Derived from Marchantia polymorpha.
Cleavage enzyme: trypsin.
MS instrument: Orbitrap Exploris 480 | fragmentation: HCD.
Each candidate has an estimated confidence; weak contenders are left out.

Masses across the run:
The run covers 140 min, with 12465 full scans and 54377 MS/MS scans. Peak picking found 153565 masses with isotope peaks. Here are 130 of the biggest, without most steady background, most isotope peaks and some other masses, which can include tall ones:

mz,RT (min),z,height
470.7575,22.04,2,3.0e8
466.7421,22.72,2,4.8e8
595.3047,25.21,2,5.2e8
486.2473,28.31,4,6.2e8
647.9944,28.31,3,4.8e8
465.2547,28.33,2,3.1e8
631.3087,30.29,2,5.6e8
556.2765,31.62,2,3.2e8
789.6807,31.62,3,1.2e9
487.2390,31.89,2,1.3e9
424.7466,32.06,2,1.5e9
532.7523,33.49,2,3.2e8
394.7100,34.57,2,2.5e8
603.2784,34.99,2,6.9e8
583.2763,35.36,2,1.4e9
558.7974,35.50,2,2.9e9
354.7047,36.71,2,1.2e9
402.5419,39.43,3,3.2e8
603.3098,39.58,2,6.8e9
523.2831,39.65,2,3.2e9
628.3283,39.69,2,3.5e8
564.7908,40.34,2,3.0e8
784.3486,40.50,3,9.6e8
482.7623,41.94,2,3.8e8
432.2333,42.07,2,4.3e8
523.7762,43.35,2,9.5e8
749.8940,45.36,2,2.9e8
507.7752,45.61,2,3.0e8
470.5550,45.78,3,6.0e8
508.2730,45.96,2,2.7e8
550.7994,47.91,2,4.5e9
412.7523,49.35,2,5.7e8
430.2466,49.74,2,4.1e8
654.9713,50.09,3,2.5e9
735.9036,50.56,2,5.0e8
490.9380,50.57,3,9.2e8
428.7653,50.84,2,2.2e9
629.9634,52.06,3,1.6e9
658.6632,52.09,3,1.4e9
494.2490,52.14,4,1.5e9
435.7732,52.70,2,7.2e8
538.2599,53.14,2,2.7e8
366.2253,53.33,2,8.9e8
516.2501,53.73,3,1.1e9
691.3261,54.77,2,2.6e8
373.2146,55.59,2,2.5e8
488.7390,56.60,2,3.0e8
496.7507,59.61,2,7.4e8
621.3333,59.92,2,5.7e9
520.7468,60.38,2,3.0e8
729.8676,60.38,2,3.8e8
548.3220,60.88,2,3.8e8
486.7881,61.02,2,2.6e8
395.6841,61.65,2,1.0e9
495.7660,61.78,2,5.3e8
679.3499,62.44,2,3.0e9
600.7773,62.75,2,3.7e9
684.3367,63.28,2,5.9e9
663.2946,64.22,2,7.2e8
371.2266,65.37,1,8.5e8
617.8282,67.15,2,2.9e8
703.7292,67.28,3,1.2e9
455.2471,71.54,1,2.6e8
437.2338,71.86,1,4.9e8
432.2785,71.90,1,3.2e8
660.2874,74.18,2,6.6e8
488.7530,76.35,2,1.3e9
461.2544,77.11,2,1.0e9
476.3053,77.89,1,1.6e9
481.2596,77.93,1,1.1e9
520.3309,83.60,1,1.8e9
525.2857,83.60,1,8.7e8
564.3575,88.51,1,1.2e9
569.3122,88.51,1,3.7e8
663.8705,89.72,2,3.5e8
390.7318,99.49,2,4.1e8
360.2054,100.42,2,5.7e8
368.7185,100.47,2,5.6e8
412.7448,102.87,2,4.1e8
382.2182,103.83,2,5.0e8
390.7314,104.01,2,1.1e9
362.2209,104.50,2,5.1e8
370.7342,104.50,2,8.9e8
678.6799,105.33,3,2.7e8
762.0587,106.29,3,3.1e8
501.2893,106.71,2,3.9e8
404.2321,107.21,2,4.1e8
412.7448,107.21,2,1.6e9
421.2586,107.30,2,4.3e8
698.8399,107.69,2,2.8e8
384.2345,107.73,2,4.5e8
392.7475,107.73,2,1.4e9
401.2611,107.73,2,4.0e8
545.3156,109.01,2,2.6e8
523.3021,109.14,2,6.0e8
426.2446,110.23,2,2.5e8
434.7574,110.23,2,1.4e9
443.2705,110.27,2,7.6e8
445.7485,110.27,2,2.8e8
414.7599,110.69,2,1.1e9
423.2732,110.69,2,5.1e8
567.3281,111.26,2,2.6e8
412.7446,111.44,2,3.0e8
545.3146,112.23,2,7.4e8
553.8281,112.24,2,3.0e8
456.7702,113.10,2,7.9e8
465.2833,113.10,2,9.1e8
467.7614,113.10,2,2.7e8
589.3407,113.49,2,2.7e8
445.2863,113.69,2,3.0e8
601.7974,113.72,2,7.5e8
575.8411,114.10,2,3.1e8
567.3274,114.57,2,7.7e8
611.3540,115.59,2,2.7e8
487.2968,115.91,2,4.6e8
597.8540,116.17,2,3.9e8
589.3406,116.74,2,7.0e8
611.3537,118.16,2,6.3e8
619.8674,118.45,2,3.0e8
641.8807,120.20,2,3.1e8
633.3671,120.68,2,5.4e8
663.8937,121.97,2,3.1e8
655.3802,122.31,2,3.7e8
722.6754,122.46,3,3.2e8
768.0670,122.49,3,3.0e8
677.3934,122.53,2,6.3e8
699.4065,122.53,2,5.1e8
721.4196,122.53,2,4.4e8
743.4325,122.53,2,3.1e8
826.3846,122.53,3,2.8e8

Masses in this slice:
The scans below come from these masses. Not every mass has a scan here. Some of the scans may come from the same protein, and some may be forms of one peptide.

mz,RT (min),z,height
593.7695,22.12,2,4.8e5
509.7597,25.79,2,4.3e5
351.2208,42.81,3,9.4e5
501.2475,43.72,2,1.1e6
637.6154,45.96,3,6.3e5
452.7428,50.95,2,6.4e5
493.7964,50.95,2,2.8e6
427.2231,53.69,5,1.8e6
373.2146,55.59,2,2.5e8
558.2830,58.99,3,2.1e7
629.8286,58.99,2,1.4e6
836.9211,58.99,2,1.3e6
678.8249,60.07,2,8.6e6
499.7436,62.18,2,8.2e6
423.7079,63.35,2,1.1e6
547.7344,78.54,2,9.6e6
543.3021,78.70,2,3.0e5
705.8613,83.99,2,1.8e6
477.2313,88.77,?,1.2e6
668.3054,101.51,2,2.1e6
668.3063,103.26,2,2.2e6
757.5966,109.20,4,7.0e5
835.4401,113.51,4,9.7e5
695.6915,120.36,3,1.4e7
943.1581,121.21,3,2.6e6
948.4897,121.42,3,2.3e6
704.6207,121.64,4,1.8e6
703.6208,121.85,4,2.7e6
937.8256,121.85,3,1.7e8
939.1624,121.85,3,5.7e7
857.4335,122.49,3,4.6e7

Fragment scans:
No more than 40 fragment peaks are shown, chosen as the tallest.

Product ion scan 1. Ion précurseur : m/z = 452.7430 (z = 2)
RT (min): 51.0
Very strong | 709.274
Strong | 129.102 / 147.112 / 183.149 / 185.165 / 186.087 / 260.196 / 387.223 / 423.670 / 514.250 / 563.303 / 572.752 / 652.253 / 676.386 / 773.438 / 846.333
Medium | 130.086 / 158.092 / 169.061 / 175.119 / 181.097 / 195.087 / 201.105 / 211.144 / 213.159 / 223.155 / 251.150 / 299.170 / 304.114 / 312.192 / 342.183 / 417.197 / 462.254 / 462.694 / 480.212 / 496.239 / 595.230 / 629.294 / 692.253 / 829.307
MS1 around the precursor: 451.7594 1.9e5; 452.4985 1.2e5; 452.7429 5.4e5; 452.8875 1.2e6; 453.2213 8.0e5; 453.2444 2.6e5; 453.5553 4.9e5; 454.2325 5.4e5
Proposed peptide: MPITSDLK (prob. 0.99)
From: UDP-glucose 4,6-dehydratase (AXG93_4666s1170, A0A176W4M3)
Peak annotations: 563.303: y5; 773.438: y7; 260.196: y2; 676.386: y6; 387.223: y7++; 129.102: y1-H2O; 147.112: y1; 514.250: PITSD internal; 304.114: TSD internal; 130.086: y1-NH3; 342.183: b3; 462.254: y4; 417.197: ITSD internal; 201.105: a2; 312.192: PIT internal

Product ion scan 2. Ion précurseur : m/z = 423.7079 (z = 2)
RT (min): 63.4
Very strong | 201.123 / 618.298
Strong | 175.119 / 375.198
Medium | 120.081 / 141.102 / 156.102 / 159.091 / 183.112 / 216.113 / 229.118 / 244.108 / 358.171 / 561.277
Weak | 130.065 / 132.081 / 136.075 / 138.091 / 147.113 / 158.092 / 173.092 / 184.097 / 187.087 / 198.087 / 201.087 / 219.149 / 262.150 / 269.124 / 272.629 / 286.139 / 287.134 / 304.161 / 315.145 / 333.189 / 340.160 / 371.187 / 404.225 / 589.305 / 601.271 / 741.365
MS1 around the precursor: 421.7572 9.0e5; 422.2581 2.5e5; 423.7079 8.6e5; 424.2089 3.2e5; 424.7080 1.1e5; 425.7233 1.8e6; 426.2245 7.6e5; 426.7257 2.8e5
Proposed peptide: DLGWAER (prob. 0.99)
From: UDP-glucose 4,6-dehydratase (AXG93_4666s1170, A0A176W4M3)
Peak annotations: 201.123: a2; 618.298: y5; 375.198: y3; 175.119: y1; 159.091: immonium W; 561.277: y4; 229.118: b2; 244.108: GW internal; 358.171: y3-NH3; 216.113: GW-CO internal; 304.161: y2; 287.134: y2-NH3; 601.271: y5-NH3; 158.092: y1-NH3; 272.629: y4-NH3++; 201.087: AE internal; 315.145: GWA internal; 173.092: AE-CO internal; 286.139: b3

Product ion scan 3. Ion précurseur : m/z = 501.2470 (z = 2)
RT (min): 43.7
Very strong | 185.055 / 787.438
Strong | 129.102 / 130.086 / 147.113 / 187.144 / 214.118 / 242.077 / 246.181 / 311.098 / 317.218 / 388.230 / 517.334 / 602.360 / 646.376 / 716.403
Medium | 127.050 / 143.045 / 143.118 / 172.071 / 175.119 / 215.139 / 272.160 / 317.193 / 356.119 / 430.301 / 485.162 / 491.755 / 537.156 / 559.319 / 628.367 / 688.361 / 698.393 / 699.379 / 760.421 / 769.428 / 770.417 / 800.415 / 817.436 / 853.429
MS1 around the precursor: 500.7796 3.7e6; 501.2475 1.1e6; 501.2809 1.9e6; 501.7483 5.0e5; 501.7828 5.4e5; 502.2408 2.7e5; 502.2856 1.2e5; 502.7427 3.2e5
Proposed peptide: SN(-17.03)GNESIAVK (prob. 0.75)
From: UDP-glucose 4,6-dehydratase (AXG93_4666s1170, A0A176W4M3), if the peptide is right
Peak annotations: 185.055: b2; 147.113: y1; 317.218: y3; 517.334: y5; 130.086: y1-NH3; 246.181: y2; 242.077: b3; 646.376: y6; 129.102: y1-H2O; 356.119: b4; 430.301: y4; 800.415: y8-NH3; 272.160: SIA internal; 760.421: y7; 628.367: y6-H2O; 485.162: b5; 817.436: y8; 172.071: GN internal

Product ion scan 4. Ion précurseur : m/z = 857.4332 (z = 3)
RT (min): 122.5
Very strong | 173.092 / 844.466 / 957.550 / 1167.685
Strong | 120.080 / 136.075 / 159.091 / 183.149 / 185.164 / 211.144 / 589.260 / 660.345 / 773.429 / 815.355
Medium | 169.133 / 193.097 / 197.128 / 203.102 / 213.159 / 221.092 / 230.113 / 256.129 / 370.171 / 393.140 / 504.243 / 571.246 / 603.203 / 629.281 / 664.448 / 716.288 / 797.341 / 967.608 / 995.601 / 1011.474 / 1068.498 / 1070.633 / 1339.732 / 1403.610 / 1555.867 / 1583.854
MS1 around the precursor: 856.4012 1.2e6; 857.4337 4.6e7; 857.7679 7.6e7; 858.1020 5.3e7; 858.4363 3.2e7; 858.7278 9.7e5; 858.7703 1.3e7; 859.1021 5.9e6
Proposed peptide: VLWDDGEPVGYGDPLIAIRPSFPG (prob. 0.99)
From: Lipoyl-binding domain-containing protein (AXG93_1335s1120, A0A176W7L6)
Peak annotations: 844.466: y8; 173.092: y2; 957.550: y9; 1167.685: y11; 773.429: y7; 589.260: PVGYGD internal; 183.149: PL-CO internal; 136.075: immonium Y; 159.091: immonium W; 660.345: y6; 211.144: PL internal; 185.164: a2; 815.355: b7; 120.080: immonium F; 1070.633: y10; 393.140: GYGD internal; 169.133: PV-CO internal; 213.159: b2; 193.097: GY-CO internal; 1011.474: b9; 197.128: PV internal; 1339.732: y13; 221.092: GY internal; 1068.498: b10; 504.243: y5; 1403.610: b13; 664.448: PLIAIR internal; 797.341: b7-H2O

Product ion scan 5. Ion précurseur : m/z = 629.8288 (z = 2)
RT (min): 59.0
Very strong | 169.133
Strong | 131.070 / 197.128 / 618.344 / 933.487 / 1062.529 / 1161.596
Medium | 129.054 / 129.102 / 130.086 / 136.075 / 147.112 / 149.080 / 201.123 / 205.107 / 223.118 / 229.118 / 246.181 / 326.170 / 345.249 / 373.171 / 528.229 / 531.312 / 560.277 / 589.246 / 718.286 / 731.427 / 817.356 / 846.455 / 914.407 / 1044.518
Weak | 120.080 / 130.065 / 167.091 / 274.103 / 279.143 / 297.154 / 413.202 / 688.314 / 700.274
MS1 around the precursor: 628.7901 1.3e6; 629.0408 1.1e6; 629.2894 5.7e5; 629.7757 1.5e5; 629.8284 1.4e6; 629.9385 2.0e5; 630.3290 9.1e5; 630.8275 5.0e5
Proposed peptide: PVESDISGEVVK (prob. 0.99)
From: Lipoyl-binding domain-containing protein (AXG93_1335s1120, A0A176W7L6)
Peak annotations: 169.133: a2; 1062.529: y10; 197.128: b2; 933.487: y9; 1161.596: y11; 618.344: y6; 147.112: y1; 326.170: b3; 731.427: y7; 1044.518: y10-H2O; 528.229: b5; 246.181: y2; 846.455: y8; 531.312: y5; 345.249: y3; 129.102: y1-H2O; 914.407: b9; 130.086: y1-NH3; 373.171: DISG internal; 201.123: IS internal; 229.118: VE internal; 274.103: SGE internal; 413.202: b4

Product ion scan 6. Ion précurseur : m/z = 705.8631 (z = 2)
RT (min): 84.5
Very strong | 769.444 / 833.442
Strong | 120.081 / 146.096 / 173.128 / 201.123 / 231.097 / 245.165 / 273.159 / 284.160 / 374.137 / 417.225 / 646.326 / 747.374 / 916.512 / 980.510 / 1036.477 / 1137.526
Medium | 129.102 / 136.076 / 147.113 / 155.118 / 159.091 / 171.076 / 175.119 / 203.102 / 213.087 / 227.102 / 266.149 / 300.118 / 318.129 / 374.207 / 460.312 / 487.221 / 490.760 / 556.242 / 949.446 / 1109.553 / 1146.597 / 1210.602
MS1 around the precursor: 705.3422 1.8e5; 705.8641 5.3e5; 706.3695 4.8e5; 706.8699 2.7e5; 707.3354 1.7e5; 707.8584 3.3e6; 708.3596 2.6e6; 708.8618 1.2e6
Proposed peptide: LSTEFPEM(+15.99)LSIK (prob. 0.99)
From: UDP-glucose 4,6-dehydratase (AXG93_4666s1170, A0A176W4M3)
Peak annotations: 833.442: y7; 769.444: y7-CH4SO; 980.510: y8; 916.512: y8-CH4SO; 120.081: immonium F; 417.225: y7++; 284.160: b3-H2O; 173.128: a2; 201.123: b2; 374.137: PEM(+15.99) internal; 300.118: STE-H2O internal; 147.113: y1; 487.221: PEM(+15.99)L internal; 129.102: y1-H2O; 1109.553: y9; 318.129: STE internal; 490.760: y8++; 460.312: y4; 1210.602: y10; 1146.597: y10-CH4SO

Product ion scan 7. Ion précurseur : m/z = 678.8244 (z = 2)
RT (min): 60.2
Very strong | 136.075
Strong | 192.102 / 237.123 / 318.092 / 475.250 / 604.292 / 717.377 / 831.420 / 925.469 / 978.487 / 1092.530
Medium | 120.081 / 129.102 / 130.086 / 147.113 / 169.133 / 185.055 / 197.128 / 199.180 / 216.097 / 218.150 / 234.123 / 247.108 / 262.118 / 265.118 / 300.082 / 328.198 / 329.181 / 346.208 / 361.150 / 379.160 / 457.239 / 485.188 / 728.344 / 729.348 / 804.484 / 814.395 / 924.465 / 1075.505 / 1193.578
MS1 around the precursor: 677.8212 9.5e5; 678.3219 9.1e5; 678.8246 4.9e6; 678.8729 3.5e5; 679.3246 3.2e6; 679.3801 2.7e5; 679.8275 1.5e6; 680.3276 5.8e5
Proposed peptide: YTNFNLEEQAK (prob. 0.99)
From: a variant or close relative of UDP-glucose 4,6-dehydratase (AXG93_4666s1170, A0A176W4M3)
Peak annotations: 136.075: immonium Y; 237.123: a2; 831.420: y7; 1092.530: y9; 978.487: y8; 604.292: y5; 717.377: y6; 475.250: y4; 265.118: b2; 234.123: NF-CO internal; 262.118: NF internal; 1193.578: y10; 247.108: b2-H2O; 346.208: y3; 361.150: b3-H2O; 216.097: TN internal; 147.113: y1; 329.181: y3-NH3; 129.102: y1-H2O; 218.150: y2; 120.081: immonium F; 1075.505: y9-NH3; 457.239: y4-H2O; 814.395: y7-NH3; 379.160: b3; 328.198: y3-H2O; 130.086: y1-NH3

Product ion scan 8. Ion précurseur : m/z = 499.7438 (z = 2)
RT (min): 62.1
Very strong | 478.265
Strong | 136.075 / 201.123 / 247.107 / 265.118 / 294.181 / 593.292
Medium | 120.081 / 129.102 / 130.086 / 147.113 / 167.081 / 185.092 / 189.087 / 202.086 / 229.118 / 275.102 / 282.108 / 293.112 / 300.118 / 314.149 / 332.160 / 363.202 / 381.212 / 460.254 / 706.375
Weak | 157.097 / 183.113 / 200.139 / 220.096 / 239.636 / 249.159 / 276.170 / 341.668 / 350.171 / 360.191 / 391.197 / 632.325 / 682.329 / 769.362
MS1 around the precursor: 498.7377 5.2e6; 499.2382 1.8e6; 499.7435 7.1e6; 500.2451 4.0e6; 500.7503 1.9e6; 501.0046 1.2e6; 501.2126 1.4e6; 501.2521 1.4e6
Proposed peptide: EYIDPSFK (prob. 0.99)
From: UDP-glucose 4,6-dehydratase (AXG93_4666s1170, A0A176W4M3)
Peak annotations: 478.265: y4; 265.118: a2; 136.075: immonium Y; 593.292: y5; 201.123: ID-CO internal; 294.181: y2; 381.212: y3; 229.118: ID internal; 706.375: y6; 147.113: y1; 129.102: y1-H2O; 185.092: PS internal; 460.254: y4-H2O; 314.149: PSF-H2O internal; 120.081: immonium F; 282.108: DPS-H2O internal; 300.118: DPS internal; 275.102: b2-H2O; 332.160: PSF internal; 293.112: b2; 130.086: y1-NH3; 167.081: PS-H2O internal; 363.202: y3-H2O; 157.097: PS-CO internal; 276.170: y2-H2O; 239.636: y4++

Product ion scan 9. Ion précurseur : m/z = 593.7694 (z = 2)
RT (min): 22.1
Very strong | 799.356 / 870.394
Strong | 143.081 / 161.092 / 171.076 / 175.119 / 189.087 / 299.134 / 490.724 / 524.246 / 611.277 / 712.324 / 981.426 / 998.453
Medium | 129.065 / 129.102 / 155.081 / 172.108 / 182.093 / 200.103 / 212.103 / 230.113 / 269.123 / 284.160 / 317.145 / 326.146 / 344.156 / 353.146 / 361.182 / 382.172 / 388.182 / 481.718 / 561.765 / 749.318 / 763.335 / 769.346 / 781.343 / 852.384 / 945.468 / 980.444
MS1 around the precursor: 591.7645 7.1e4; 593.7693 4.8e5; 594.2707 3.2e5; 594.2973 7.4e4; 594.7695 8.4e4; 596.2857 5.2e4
Proposed peptide: STQASTSYGER (prob. 0.99)
From: Mitochondrial carrier protein (AXG93_2891s1300, A0A176WNQ9)
Peak annotations: 870.394: y8; 799.356: y7; 171.076: b2-H2O; 712.324: y6; 490.724: y9-H2O++; 998.453: y9; 161.092: a2; 611.277: y5; 189.087: b2; 299.134: b3-H2O; 981.426: y9-NH3; 524.246: y4; 175.119: y1; 361.182: y3; 172.108: QA-CO internal; 852.384: y8-H2O; 230.113: TQ internal; 317.145: b3; 388.182: b4; 200.103: QA internal; 344.156: y3-NH3; 980.444: y9-H2O; 781.343: y7-H2O; 212.103: TQ-H2O internal

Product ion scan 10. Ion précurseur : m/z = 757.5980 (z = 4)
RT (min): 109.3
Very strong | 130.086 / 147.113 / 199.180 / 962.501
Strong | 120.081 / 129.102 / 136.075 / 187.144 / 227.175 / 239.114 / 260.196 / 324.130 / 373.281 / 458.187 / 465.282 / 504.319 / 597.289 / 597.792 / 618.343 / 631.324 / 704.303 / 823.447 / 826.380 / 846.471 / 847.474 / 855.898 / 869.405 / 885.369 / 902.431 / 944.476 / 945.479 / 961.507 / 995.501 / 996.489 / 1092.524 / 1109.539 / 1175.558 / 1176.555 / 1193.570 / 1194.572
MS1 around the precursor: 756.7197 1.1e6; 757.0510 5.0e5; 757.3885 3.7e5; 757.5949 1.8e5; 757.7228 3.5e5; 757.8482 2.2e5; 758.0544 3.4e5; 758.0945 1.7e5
Proposed peptide: EGHVVC(+45.99)YLEQLGTQQPVESDISGEVVK with a calcium ion in place of two protons (+37.947 Da); the site is not settled (prob. 0.40)
From: Lipoyl-binding domain-containing protein (AXG93_1335s1120, A0A176W7L6), if the peptide is right
Peak annotations: 147.113: y1; 130.086: y1-NH3; 129.102: y1-H2O; 324.130: b3; 136.075: immonium Y; 618.343: y6; 885.369: b15++

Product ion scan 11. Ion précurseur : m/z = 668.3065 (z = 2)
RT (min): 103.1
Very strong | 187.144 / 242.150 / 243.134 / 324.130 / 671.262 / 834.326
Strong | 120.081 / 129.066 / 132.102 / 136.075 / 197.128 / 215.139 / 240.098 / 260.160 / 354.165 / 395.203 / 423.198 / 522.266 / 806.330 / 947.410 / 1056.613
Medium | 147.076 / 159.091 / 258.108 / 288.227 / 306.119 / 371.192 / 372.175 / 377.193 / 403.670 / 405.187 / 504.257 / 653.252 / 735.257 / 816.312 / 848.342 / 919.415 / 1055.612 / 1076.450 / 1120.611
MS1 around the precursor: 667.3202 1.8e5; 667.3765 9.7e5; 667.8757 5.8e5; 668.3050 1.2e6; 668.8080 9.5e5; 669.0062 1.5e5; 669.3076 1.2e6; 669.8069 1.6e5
Proposed peptide: EGHVVC(+45.99)YLEQL (prob. 0.99)
From: Lipoyl-binding domain-containing protein (AXG93_1335s1120, A0A176W7L6)
Peak annotations: 834.326: b7; 243.134: y2-NH3; 242.150: y2-H2O; 324.130: b3; 671.262: b6; 423.198: b4; 522.266: b5; 947.410: b8; 240.098: EQ-H2O internal; 136.075: immonium Y; 132.102: y1; 260.160: y2; 806.330: a7; 395.203: a4; 1076.450: b9; 258.108: EQ internal; 405.187: b4-H2O; 504.257: b5-H2O; 919.415: a8; 653.252: b6-H2O; 816.312: b7-H2O; 372.175: y3-NH3; 306.119: b3-H2O; 371.192: y3-H2O

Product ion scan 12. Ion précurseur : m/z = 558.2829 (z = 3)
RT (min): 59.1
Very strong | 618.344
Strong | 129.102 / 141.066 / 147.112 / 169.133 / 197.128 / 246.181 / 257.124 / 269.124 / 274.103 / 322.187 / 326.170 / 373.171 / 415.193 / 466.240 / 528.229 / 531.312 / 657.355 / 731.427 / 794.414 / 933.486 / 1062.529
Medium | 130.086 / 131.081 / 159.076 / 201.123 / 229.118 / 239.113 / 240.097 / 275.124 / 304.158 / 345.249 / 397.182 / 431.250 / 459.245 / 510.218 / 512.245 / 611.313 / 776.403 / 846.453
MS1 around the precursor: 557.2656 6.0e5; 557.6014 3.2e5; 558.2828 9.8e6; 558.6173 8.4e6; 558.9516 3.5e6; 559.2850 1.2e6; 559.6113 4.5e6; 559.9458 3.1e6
Relative to scan 5, the neutral mass is about 414.18 Da heavier. The two peak together, so the shorter may have broken off the longer in the ion source. The peaks in common include scan 5's y2, y3, y5, y6, y7, y8, y9 and y10. Moved by the same mass: scan 5's b2 to 611.313 (b6 here).
Proposed peptide: GTQQPVESDISGEVVK (prob. 0.99)
From: Lipoyl-binding domain-containing protein (AXG93_1335s1120, A0A176W7L6)
Peak annotations: 618.344: y6; 169.133: PV-CO internal; 528.229: PVESD internal; 531.312: y5; 147.112: y1; 274.103: SGE internal; 731.427: y7; 373.171: DISG internal; 1062.529: y10; 257.124: QQ internal; 246.181: y2; 933.486: y9; 415.193: b4; 269.124: b3-H2O; 197.128: PV internal; 129.102: y1-H2O; 141.066: b2-H2O; 326.170: PVE internal; 130.086: y1-NH3; 131.081: a2; 201.123: IS internal; 159.076: b2; 397.182: b4-H2O; 846.453: y8; 345.249: y3; 611.313: b6; 512.245: b5; 229.118: VE internal

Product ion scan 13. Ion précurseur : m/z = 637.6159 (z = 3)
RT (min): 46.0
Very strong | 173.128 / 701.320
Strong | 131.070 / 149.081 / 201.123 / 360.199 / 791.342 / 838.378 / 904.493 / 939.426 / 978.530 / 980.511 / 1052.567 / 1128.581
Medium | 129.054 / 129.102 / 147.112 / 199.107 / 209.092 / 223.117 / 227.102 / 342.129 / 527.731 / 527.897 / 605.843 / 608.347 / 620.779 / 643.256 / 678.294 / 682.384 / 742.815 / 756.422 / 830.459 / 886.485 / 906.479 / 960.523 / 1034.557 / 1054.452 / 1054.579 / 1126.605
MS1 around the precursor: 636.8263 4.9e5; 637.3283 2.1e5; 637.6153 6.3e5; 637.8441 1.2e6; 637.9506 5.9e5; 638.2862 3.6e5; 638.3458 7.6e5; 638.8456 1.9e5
Proposed peptide: SLEPEDSVDTHPEDQGR (prob. 0.99)
From: polynucleotide adenylyltransferase (AXG93_1356s1160, A0A176WRZ7)
Peak annotations: 173.128: a2; 701.320: y6; 201.123: b2; 791.342: y14++; 360.199: y3; 838.378: y7; 939.426: y8; 527.897: y14+++; 678.294: y12++; 199.107: EP-CO internal; 1054.452: y9; 620.779: y11++; 742.815: y13++; 342.129: PED internal; 227.102: EP internal; 643.256: PEDSVD internal; 527.731: y9++; 209.092: EP-H2O internal

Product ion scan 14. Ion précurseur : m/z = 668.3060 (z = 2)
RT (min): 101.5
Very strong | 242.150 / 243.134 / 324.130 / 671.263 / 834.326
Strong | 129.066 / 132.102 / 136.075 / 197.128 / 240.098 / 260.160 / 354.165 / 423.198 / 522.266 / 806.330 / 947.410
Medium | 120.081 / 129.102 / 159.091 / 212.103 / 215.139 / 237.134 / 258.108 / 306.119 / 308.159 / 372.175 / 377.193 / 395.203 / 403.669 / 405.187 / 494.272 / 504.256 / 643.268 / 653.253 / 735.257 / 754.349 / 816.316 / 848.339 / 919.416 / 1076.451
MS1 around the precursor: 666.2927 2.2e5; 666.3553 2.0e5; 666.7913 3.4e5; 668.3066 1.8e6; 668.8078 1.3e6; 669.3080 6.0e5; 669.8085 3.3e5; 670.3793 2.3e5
The same precursor as scan 11, but 2 min earlier. Recurring here: scan 11's b4, b5, b6, b7, b8, b9, y1 and y2.
Proposed peptide: EGHVVC(+45.99)YLEQL (prob. 0.99)
From: Lipoyl-binding domain-containing protein (AXG93_1335s1120, A0A176W7L6)
Peak annotations: 834.326: b7; 243.134: y2-NH3; 242.150: y2-H2O; 324.130: b3; 671.263: b6; 522.266: b5; 423.198: b4; 947.410: b8; 240.098: EQ-H2O internal; 136.075: immonium Y; 806.330: a7; 132.102: y1; 260.160: y2; 395.203: a4; 1076.451: b9; 405.187: b4-H2O; 919.416: a8; 372.175: y3-NH3; 816.316: b7-H2O; 306.119: b3-H2O; 504.256: b5-H2O; 653.253: b6-H2O; 258.108: EQ internal; 494.272: a5; 237.134: HV internal; 643.268: a6

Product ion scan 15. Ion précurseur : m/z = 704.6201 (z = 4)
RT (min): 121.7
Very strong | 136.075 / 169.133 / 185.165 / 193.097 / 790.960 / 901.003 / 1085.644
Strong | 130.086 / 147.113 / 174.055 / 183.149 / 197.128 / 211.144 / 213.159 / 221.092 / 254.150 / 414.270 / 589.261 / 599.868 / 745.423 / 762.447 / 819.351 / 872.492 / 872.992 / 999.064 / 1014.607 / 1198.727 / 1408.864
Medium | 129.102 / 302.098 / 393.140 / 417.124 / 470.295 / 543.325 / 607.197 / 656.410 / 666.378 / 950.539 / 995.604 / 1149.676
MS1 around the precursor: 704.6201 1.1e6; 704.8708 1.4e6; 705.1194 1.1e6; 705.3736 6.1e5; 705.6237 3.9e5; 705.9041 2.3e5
Proposed peptide: VLW(+3.99)DDGEPVGYGDPLIAIRPSFPGIK (prob. 0.85)
From: Lipoyl-binding domain-containing protein (AXG93_1335s1120, A0A176W7L6)
Peak annotations: 901.003: y17++; 136.075: immonium Y; 790.960: y15++; 169.133: PV-CO internal; 185.165: a2; 1085.644: y10; 193.097: GY-CO internal; 819.351: b7; 414.270: y4; 213.159: b2; 1408.864: y13; 1198.727: y11; 197.128: PV internal; 872.992: y16++ 13C; 147.113: y1; 599.868: y11++; 221.092: GY internal; 211.144: PL internal; 872.492: y16++; 589.261: PVGYGD internal; 183.149: PL-CO internal; 999.064: y19++; 745.423: y7; 762.447: y14++; 130.086: y1-NH3; 254.150: PVG internal; 1014.607: y9; 393.140: GYGD internal; 950.539: y18++; 470.295: y13+++; 543.325: y10++; 666.378: y19+++; 656.410: y12++; 129.102: y1-H2O; 302.098: DGE internal; 417.124: DDGE internal

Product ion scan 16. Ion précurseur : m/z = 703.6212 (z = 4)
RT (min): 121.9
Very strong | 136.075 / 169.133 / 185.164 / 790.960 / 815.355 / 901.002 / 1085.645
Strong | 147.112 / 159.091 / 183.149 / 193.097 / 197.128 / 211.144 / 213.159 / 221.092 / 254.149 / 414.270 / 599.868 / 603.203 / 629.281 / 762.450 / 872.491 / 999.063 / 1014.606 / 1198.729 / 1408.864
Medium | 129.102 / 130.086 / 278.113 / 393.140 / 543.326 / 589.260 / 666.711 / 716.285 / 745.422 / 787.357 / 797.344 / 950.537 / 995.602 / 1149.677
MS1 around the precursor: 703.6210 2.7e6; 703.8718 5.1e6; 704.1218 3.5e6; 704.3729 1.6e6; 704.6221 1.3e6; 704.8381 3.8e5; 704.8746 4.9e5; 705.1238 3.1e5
Against scan 15, the neutral mass is about 4.00 Da lighter. Recurring here: that scan's y11++, y13, y14++, y15++, y16++, y17++, y18++ and y19++. Shifted by that mass: scan 15's b7 to 815.355.
Proposed peptide: VLWDDGEPVGYGDPLIAIRPSFPGIK (prob. 0.99)
From: Lipoyl-binding domain-containing protein (AXG93_1335s1120, A0A176W7L6)
Peak annotations: 901.002: y17++; 136.075: immonium Y; 790.960: y15++; 169.133: PV-CO internal; 815.355: b7; 1085.645: y10; 185.164: a2; 193.097: GY-CO internal; 159.091: immonium W; 414.270: y4; 1408.864: y13; 1198.729: y11; 147.112: y1; 872.491: y16++; 213.159: b2; 211.144: PL internal; 221.092: GY internal; 762.450: y14++; 197.128: PV internal; 599.868: y11++; 999.063: y19++; 254.149: PVG internal; 183.149: PL-CO internal; 1014.606: y9; 589.260: PVGYGD internal; 130.086: y1-NH3; 950.537: y18++; 745.422: y7; 393.140: GYGD internal; 797.344: b7-H2O; 129.102: y1-H2O; 787.357: a7; 543.326: y10++; 278.113: GYG internal

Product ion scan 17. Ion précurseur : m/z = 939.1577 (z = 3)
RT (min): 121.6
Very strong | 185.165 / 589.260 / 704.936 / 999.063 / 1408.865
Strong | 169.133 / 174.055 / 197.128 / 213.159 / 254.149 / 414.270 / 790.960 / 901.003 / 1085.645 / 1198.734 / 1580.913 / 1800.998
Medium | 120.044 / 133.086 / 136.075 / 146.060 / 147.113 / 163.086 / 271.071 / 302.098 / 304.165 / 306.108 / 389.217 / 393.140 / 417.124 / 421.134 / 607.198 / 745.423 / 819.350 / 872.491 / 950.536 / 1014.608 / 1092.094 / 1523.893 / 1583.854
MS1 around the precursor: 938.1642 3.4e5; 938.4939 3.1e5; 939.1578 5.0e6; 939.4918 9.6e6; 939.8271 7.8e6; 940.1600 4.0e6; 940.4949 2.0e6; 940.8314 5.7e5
Same neutral mass as scan 15, at another charge and at about the same time. Recurring here: that scan's y10, y11, y13, y15++, y16++, y17++, y18++ and y19++.
Proposed peptide: VLW(+3.99)DDGEPVGYGDPLIAIRPSFPGIK (prob. 0.85)
From: Lipoyl-binding domain-containing protein (AXG93_1335s1120, A0A176W7L6)
Peak annotations: 999.063: y19++; 1408.865: y13; 704.936: y13++; 589.260: PVGYGD internal; 185.165: a2; 901.003: y17++; 1085.645: y10; 213.159: b2; 169.133: PV-CO internal; 414.270: y4; 1580.913: y15; 197.128: PV internal; 1198.734: y11; 1800.998: y17; 254.149: PVG internal; 790.960: y15++; 417.124: DDGE internal; 745.423: y7; 1014.608: y9; 306.108: W(+3.99)D internal; 147.113: y1; 302.098: DGE internal; 950.536: y18++; 304.165: LW(+3.99) internal; 872.491: y16++; 421.134: W(+3.99)DD internal; 393.140: GYGD internal; 1523.893: y14; 1092.094: y21++; 136.075: immonium Y; 819.350: b7

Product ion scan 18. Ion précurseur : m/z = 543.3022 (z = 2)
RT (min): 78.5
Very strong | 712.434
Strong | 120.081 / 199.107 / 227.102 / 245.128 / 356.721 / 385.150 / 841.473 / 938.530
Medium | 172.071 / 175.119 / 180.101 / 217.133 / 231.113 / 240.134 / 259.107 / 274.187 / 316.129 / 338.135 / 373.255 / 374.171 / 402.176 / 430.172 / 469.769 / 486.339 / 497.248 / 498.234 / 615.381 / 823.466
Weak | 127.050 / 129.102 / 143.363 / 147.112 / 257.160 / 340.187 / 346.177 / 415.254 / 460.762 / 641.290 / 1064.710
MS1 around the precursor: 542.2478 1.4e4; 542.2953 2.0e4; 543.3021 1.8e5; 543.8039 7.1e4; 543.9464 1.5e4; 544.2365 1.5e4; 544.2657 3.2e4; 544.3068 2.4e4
Proposed peptide: FPEPELVVR (prob. 0.99)
From: Uncharacterized protein (Mp_1g12590, A0AAF6APF3)
Peak annotations: 712.434: y6; 120.081: immonium F; 227.102: PE internal; 356.721: y6++; 841.473: y7; 199.107: PE-CO internal; 245.128: b2; 938.530: y8; 217.133: a2; 486.339: y4; 175.119: y1; 469.769: y8++; 615.381: y5; 823.466: y7-H2O; 374.171: b3; 373.255: y3; 274.187: y2; 340.187: PEL internal; 460.762: y8-H2O++; 257.160: y2-NH3; 346.177: a3

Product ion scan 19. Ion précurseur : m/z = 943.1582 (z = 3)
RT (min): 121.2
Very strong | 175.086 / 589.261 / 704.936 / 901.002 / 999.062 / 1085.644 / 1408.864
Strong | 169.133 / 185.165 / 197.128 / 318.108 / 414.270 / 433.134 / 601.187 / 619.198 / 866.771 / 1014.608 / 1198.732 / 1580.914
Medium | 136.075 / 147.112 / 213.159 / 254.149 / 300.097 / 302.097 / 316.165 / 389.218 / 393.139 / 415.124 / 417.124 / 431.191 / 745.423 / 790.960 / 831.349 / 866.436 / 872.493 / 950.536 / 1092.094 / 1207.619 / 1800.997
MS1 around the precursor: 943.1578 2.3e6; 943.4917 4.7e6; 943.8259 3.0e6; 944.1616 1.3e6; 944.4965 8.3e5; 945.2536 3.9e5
Compared with scan 16, the neutral mass is about 16.00 Da heavier. Recurring here: scan 16's y10, y11, y13, y15++, y16++, y17++, y18++ and y19++. Moved by the same mass: that scan's b7 to 831.349.
Proposed peptide: VLW(+15.99)DDGEPVGYGDPLIAIRPSFPGIK (prob. 0.70)
From: Lipoyl-binding domain-containing protein (AXG93_1335s1120, A0A176W7L6), if the peptide is right
Peak annotations: 999.062: y19++; 1408.864: y13; 704.936: y13++; 589.261: PVGYGD internal; 901.002: y17++; 1085.644: y10; 414.270: y4; 185.165: a2; 169.133: PV-CO internal; 318.108: W(+15.99)D internal; 1580.914: y15; 433.134: W(+15.99)DD internal; 1198.732: y11; 197.128: PV internal; 1014.608: y9; 254.149: PVG internal; 1800.997: y17; 790.960: y15++; 147.112: y1; 745.423: y7; 213.159: b2; 431.191: LW(+15.99)D internal; 316.165: LW(+15.99) internal; 872.493: y16++; 417.124: DDGE internal; 393.139: GYGD internal; 302.097: DGE internal; 1092.094: y21++; 950.536: y18++; 136.075: immonium Y; 831.349: b7

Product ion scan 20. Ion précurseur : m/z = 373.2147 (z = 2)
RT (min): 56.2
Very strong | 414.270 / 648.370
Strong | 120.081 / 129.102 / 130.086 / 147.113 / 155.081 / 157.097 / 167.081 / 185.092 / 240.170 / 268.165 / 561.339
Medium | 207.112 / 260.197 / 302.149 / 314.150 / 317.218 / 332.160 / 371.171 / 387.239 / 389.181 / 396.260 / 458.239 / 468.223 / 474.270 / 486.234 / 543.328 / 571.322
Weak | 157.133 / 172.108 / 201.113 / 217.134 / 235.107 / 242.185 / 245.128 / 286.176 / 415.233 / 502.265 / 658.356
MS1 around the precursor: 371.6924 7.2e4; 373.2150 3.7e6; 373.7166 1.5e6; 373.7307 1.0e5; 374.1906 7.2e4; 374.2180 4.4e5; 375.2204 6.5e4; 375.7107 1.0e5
Proposed peptide: PSFPGIK (prob. 0.99)
From: Lipoyl-binding domain-containing protein (AXG93_1335s1120, A0A176W7L6)
Peak annotations: 414.270: y4; 648.370: y6; 147.113: y1; 130.086: y1-NH3; 155.081: PG internal; 157.097: a2; 129.102: y1-H2O; 268.165: PGI internal; 185.092: b2; 561.339: y5; 120.081: immonium F; 167.081: b2-H2O; 314.150: b3-H2O; 486.234: b5; 317.218: y3; 260.197: y2; 302.149: FPG internal; 389.181: SFPG internal; 332.160: b3; 468.223: b5-H2O; 207.112: SF-CO internal; 458.239: a5; 396.260: y4-H2O; 415.233: FPGI internal; 235.107: SF internal; 217.134: FP-CO internal; 245.128: FP internal; 242.185: y2-H2O

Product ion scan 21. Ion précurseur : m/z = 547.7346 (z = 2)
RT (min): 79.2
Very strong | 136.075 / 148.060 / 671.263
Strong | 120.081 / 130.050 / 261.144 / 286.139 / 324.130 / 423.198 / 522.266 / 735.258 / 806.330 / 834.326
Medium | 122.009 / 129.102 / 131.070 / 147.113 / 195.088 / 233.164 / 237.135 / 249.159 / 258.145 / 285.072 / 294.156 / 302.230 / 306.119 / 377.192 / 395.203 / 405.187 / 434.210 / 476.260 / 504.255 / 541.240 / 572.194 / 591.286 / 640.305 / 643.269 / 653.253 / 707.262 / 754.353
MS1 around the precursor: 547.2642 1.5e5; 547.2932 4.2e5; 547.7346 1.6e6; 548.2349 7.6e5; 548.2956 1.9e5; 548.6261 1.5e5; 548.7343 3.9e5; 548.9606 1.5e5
Relative to scan 14, this peptide measures about 241.14 Da lighter. Shared peaks include that scan's b3, b4, b5, b6 and b7.
Proposed peptide: EGHVVC(+45.99)YLE (prob. 0.99)
From: Lipoyl-binding domain-containing protein (AXG93_1335s1120, A0A176W7L6)
Peak annotations: 148.060: y1; 136.075: immonium Y; 671.263: b6; 324.130: b3; 834.326: b7; 130.050: y1-H2O; 423.198: b4; 522.266: b5; 261.144: y2; 806.330: a7; 395.203: a4; 405.187: b4-H2O; 306.119: b3-H2O; 504.255: b5-H2O; 653.253: b6-H2O; 643.269: a6; 294.156: GHV internal; 237.135: HV internal; 195.088: GH internal

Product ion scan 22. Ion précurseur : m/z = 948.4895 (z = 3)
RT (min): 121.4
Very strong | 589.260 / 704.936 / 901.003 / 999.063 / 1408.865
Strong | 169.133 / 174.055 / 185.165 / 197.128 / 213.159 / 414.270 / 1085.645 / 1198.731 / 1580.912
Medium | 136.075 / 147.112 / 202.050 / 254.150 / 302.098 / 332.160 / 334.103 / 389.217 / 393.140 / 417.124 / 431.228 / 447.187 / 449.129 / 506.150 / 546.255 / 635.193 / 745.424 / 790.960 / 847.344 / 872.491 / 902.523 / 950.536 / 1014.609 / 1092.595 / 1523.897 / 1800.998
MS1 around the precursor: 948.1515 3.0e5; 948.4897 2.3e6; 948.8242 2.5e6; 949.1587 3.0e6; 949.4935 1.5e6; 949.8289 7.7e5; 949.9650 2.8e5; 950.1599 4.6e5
Against scan 16, the neutral mass is about 31.99 Da heavier. Shared peaks include scan 16's y10, y11, y13, y15++, y16++, y17++, y18++ and y19++. Shifted by that mass: scan 16's b7 to 847.344.
Proposed peptide: VLW(+31.99)DDGEPVGYGDPLIAIRPSFPGIK (prob. 0.90)
From: Lipoyl-binding domain-containing protein (AXG93_1335s1120, A0A176W7L6)
Peak annotations: 999.063: y19++; 1408.865: y13; 704.936: y13++; 589.260: PVGYGD internal; 901.003: y17++; 1085.645: y10; 185.165: a2; 169.133: PV-CO internal; 414.270: y4; 213.159: b2; 1580.912: y15; 1198.731: y11; 197.128: PV internal; 790.960: y15++; 254.150: PVG internal; 449.129: W(+31.99)DD internal; 1014.609: y9; 1800.998: y17; 745.424: y7; 431.228: b3; 334.103: W(+31.99)D internal; 147.112: y1; 950.536: y18++; 302.098: DGE internal; 136.075: immonium Y; 546.255: b4; 872.491: y16++; 506.150: W(+31.99)DDG internal; 417.124: DDGE internal; 447.187: LW(+31.99)D internal; 332.160: LW(+31.99) internal; 847.344: b7; 393.140: GYGD internal; 1523.897: y14

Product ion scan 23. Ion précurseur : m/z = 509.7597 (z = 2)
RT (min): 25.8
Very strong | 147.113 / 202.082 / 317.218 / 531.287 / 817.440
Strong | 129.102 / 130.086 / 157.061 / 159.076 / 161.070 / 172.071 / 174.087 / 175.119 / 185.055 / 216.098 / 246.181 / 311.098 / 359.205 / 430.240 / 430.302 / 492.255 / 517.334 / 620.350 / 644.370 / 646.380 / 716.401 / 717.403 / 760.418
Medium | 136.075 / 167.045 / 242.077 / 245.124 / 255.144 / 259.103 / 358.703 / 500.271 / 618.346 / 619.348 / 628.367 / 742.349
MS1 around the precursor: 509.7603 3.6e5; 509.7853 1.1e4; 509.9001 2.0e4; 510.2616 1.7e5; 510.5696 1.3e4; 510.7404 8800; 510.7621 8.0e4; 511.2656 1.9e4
Proposed peptide: SNGNESIAVK (prob. 0.99)
From: UDP-glucose 4,6-dehydratase (AXG93_4666s1170, A0A176W4M3)
Peak annotations: 147.113: y1; 817.440: y8; 317.218: y3; 202.082: b2; 129.102: y1-H2O; 517.334: y5; 130.086: y1-NH3; 246.181: y2; 646.380: y6; 185.055: b2-NH3; 174.087: a2; 760.418: y7; 430.302: y4; 172.071: NG internal; 259.103: b3; 628.367: y6-H2O; 242.077: b3-NH3

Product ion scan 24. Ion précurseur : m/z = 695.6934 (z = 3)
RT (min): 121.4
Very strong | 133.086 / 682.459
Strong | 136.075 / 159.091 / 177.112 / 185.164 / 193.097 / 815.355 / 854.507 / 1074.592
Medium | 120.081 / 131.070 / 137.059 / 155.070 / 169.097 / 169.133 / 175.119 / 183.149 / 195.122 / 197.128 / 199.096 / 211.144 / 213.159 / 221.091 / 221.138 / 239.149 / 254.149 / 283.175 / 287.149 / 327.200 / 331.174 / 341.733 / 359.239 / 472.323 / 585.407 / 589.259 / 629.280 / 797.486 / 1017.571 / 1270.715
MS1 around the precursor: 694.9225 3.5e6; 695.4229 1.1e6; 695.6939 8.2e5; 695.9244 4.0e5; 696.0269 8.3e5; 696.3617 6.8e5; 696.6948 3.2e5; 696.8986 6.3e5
Compared with scan 4, this peptide measures about 485.22 Da lighter. Recurring here: that scan's b2 and b7. Shifted by that mass: scan 4's y8 to 359.239 (y3 here), y9 to 472.323 (y4 here), y10 to 585.407 (y5 here), y11 to 682.459 (y6 here), y13 to 854.507 (y8 here).
Proposed peptide: VLWDDGEPVGYGDPLIAIR (prob. 0.99)
From: Lipoyl-binding domain-containing protein (AXG93_1335s1120, A0A176W7L6)
Peak annotations: 682.459: y6; 136.075: immonium Y; 1074.592: y10; 854.507: y8; 159.091: immonium W; 193.097: GY-CO internal; 815.355: b7; 185.164: a2; 472.323: y4; 359.239: y3; 169.133: PV-CO internal; 175.119: y1; 341.733: y6++; 1017.571: y9; 585.407: y5; 213.159: b2; 254.149: PVG internal; 183.149: PL-CO internal; 211.144: PL internal; 197.128: PV internal; 797.486: y7; 589.259: PVGYGD internal; 221.091: GY internal; 1270.715: y12

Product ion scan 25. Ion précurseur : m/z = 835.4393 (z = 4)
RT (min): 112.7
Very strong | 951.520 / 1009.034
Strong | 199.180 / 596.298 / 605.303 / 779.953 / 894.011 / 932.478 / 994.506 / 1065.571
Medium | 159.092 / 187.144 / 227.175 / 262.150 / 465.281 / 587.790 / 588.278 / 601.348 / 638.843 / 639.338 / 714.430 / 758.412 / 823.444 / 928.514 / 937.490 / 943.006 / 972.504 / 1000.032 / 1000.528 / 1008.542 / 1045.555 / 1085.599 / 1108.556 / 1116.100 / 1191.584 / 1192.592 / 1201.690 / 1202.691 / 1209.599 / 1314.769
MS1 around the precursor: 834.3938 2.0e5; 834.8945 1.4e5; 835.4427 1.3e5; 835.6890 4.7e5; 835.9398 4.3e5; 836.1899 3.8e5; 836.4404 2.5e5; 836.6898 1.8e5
Proposed peptide: no confident match

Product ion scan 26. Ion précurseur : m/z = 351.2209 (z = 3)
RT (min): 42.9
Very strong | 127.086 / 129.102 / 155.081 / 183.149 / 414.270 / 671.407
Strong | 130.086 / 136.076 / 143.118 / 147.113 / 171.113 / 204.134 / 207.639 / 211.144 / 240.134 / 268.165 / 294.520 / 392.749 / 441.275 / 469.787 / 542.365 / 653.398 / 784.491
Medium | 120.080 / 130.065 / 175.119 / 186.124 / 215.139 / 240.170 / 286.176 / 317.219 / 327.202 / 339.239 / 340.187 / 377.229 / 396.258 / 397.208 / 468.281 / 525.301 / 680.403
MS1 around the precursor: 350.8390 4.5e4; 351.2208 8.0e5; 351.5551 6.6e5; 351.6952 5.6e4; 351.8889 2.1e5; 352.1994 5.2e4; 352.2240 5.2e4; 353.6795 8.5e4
Proposed peptide: LGPIEKPLGK (prob. 0.99)
From: polynucleotide adenylyltransferase (AXG93_1356s1160, A0A176WRZ7)
Peak annotations: 414.270: y4; 155.081: GP internal; 127.086: GP-CO internal; 671.407: y6; 183.149: PI-CO internal; 129.102: y1-H2O; 784.491: y7; 204.134: y2; 294.520: y8+++; 441.275: y8++; 542.365: y5; 469.787: y9++; 143.118: a2; 147.113: y1; 171.113: b2; 211.144: PI internal; 130.086: y1-NH3; 653.398: y6-H2O; 207.639: y4++; 392.749: y7++; 268.165: b3; 317.219: y3; 240.170: a3; 327.202: y6-H2O++; 396.258: y4-H2O; 186.124: y2-H2O; 468.281: PIEK internal; 340.187: PIE internal; 397.208: GPIE internal; 339.239: KPL internal

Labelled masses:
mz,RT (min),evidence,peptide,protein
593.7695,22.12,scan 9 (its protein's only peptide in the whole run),STQASTSYGER,Mitochondrial carrier protein (A0A176WNQ9) (rests on one peptide)
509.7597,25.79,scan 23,SNGNESIAVK,"UDP-glucose 4,6-dehydratase (A0A176W4M3)"
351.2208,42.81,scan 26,LGPIEKPLGK,polynucleotide adenylyltransferase (A0A176WRZ7)
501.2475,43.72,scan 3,SN(-17.03)GNESIAVK (uncertain),"UDP-glucose 4,6-dehydratase (A0A176W4M3), if the peptide is right"
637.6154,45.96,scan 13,SLEPEDSVDTHPEDQGR,polynucleotide adenylyltransferase (A0A176WRZ7)
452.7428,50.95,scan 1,MPITSDLK,"UDP-glucose 4,6-dehydratase (A0A176W4M3)"
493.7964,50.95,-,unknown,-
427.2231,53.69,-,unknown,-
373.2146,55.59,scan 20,PSFPGIK,Lipoyl-binding domain-containing protein (A0A176W7L6)
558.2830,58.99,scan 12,GTQQPVESDISGEVVK,Lipoyl-binding domain-containing protein (A0A176W7L6)
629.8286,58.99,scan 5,PVESDISGEVVK,Lipoyl-binding domain-containing protein (A0A176W7L6)
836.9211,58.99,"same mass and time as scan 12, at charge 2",GTQQPVESDISGEVVK,Lipoyl-binding domain-containing protein (A0A176W7L6)
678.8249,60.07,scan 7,YTNFNLEEQAK,"a variant or close relative of UDP-glucose 4,6-dehydratase (A0A176W4M3)"
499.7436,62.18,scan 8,EYIDPSFK,"UDP-glucose 4,6-dehydratase (A0A176W4M3)"
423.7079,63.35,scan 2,DLGWAER,"UDP-glucose 4,6-dehydratase (A0A176W4M3)"
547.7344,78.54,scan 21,EGHVVC(+45.99)YLE,Lipoyl-binding domain-containing protein (A0A176W7L6)
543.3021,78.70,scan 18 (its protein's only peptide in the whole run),FPEPELVVR,Uncharacterized protein (A0AAF6APF3) (rests on one peptide)
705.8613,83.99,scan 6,LSTEFPEM(+15.99)LSIK,"UDP-glucose 4,6-dehydratase (A0A176W4M3)"
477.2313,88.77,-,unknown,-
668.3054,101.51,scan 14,EGHVVC(+45.99)YLEQL,Lipoyl-binding domain-containing protein (A0A176W7L6)
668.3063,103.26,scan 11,EGHVVC(+45.99)YLEQL,Lipoyl-binding domain-containing protein (A0A176W7L6)
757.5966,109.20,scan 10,EGHVVC(+45.99)YLEQLGTQQPVESDISGEVVK with a calcium ion in place of two protons (+37.947 Da) (unlocalised) (only a guess),"Lipoyl-binding domain-containing protein (A0A176W7L6), if the peptide is right"
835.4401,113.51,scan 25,unknown,-
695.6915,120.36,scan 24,VLWDDGEPVGYGDPLIAIR,Lipoyl-binding domain-containing protein (A0A176W7L6)
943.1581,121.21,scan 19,VLW(+15.99)DDGEPVGYGDPLIAIRPSFPGIK (uncertain),"Lipoyl-binding domain-containing protein (A0A176W7L6), if the peptide is right"
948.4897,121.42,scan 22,VLW(+31.99)DDGEPVGYGDPLIAIRPSFPGIK,Lipoyl-binding domain-containing protein (A0A176W7L6)
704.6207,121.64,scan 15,VLW(+3.99)DDGEPVGYGDPLIAIRPSFPGIK,Lipoyl-binding domain-containing protein (A0A176W7L6)
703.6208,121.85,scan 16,VLWDDGEPVGYGDPLIAIRPSFPGIK,Lipoyl-binding domain-containing protein (A0A176W7L6)
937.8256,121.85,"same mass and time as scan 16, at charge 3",VLWDDGEPVGYGDPLIAIRPSFPGIK,Lipoyl-binding domain-containing protein (A0A176W7L6)
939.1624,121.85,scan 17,VLW(+3.99)DDGEPVGYGDPLIAIRPSFPGIK,Lipoyl-binding domain-containing protein (A0A176W7L6)
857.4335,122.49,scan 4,VLWDDGEPVGYGDPLIAIRPSFPG,Lipoyl-binding domain-containing protein (A0A176W7L6)

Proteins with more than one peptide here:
- Scans 1, 2, 6, 7, 8 and 23: 6 peptides of UDP-glucose 4,6-dehydratase (AXG93_4666s1170, A0A176W4M3) or of its close relatives. Scan 3 may belong here too.
- Scans 4, 5, 11, 12, 14, 15, 16, 17, 20, 21, 22 and 24: 8 peptides of Lipoyl-binding domain-containing protein (AXG93_1335s1120, A0A176W7L6). These scans cover residues 246-298 of its 301 residues. Scans 10 and 19 may belong here too.
- Scans 13 and 26: 2 peptides of polynucleotide adenylyltransferase (AXG93_1356s1160, A0A176WRZ7). These scans cover residues 146-162 and 646-655 of its 781 residues.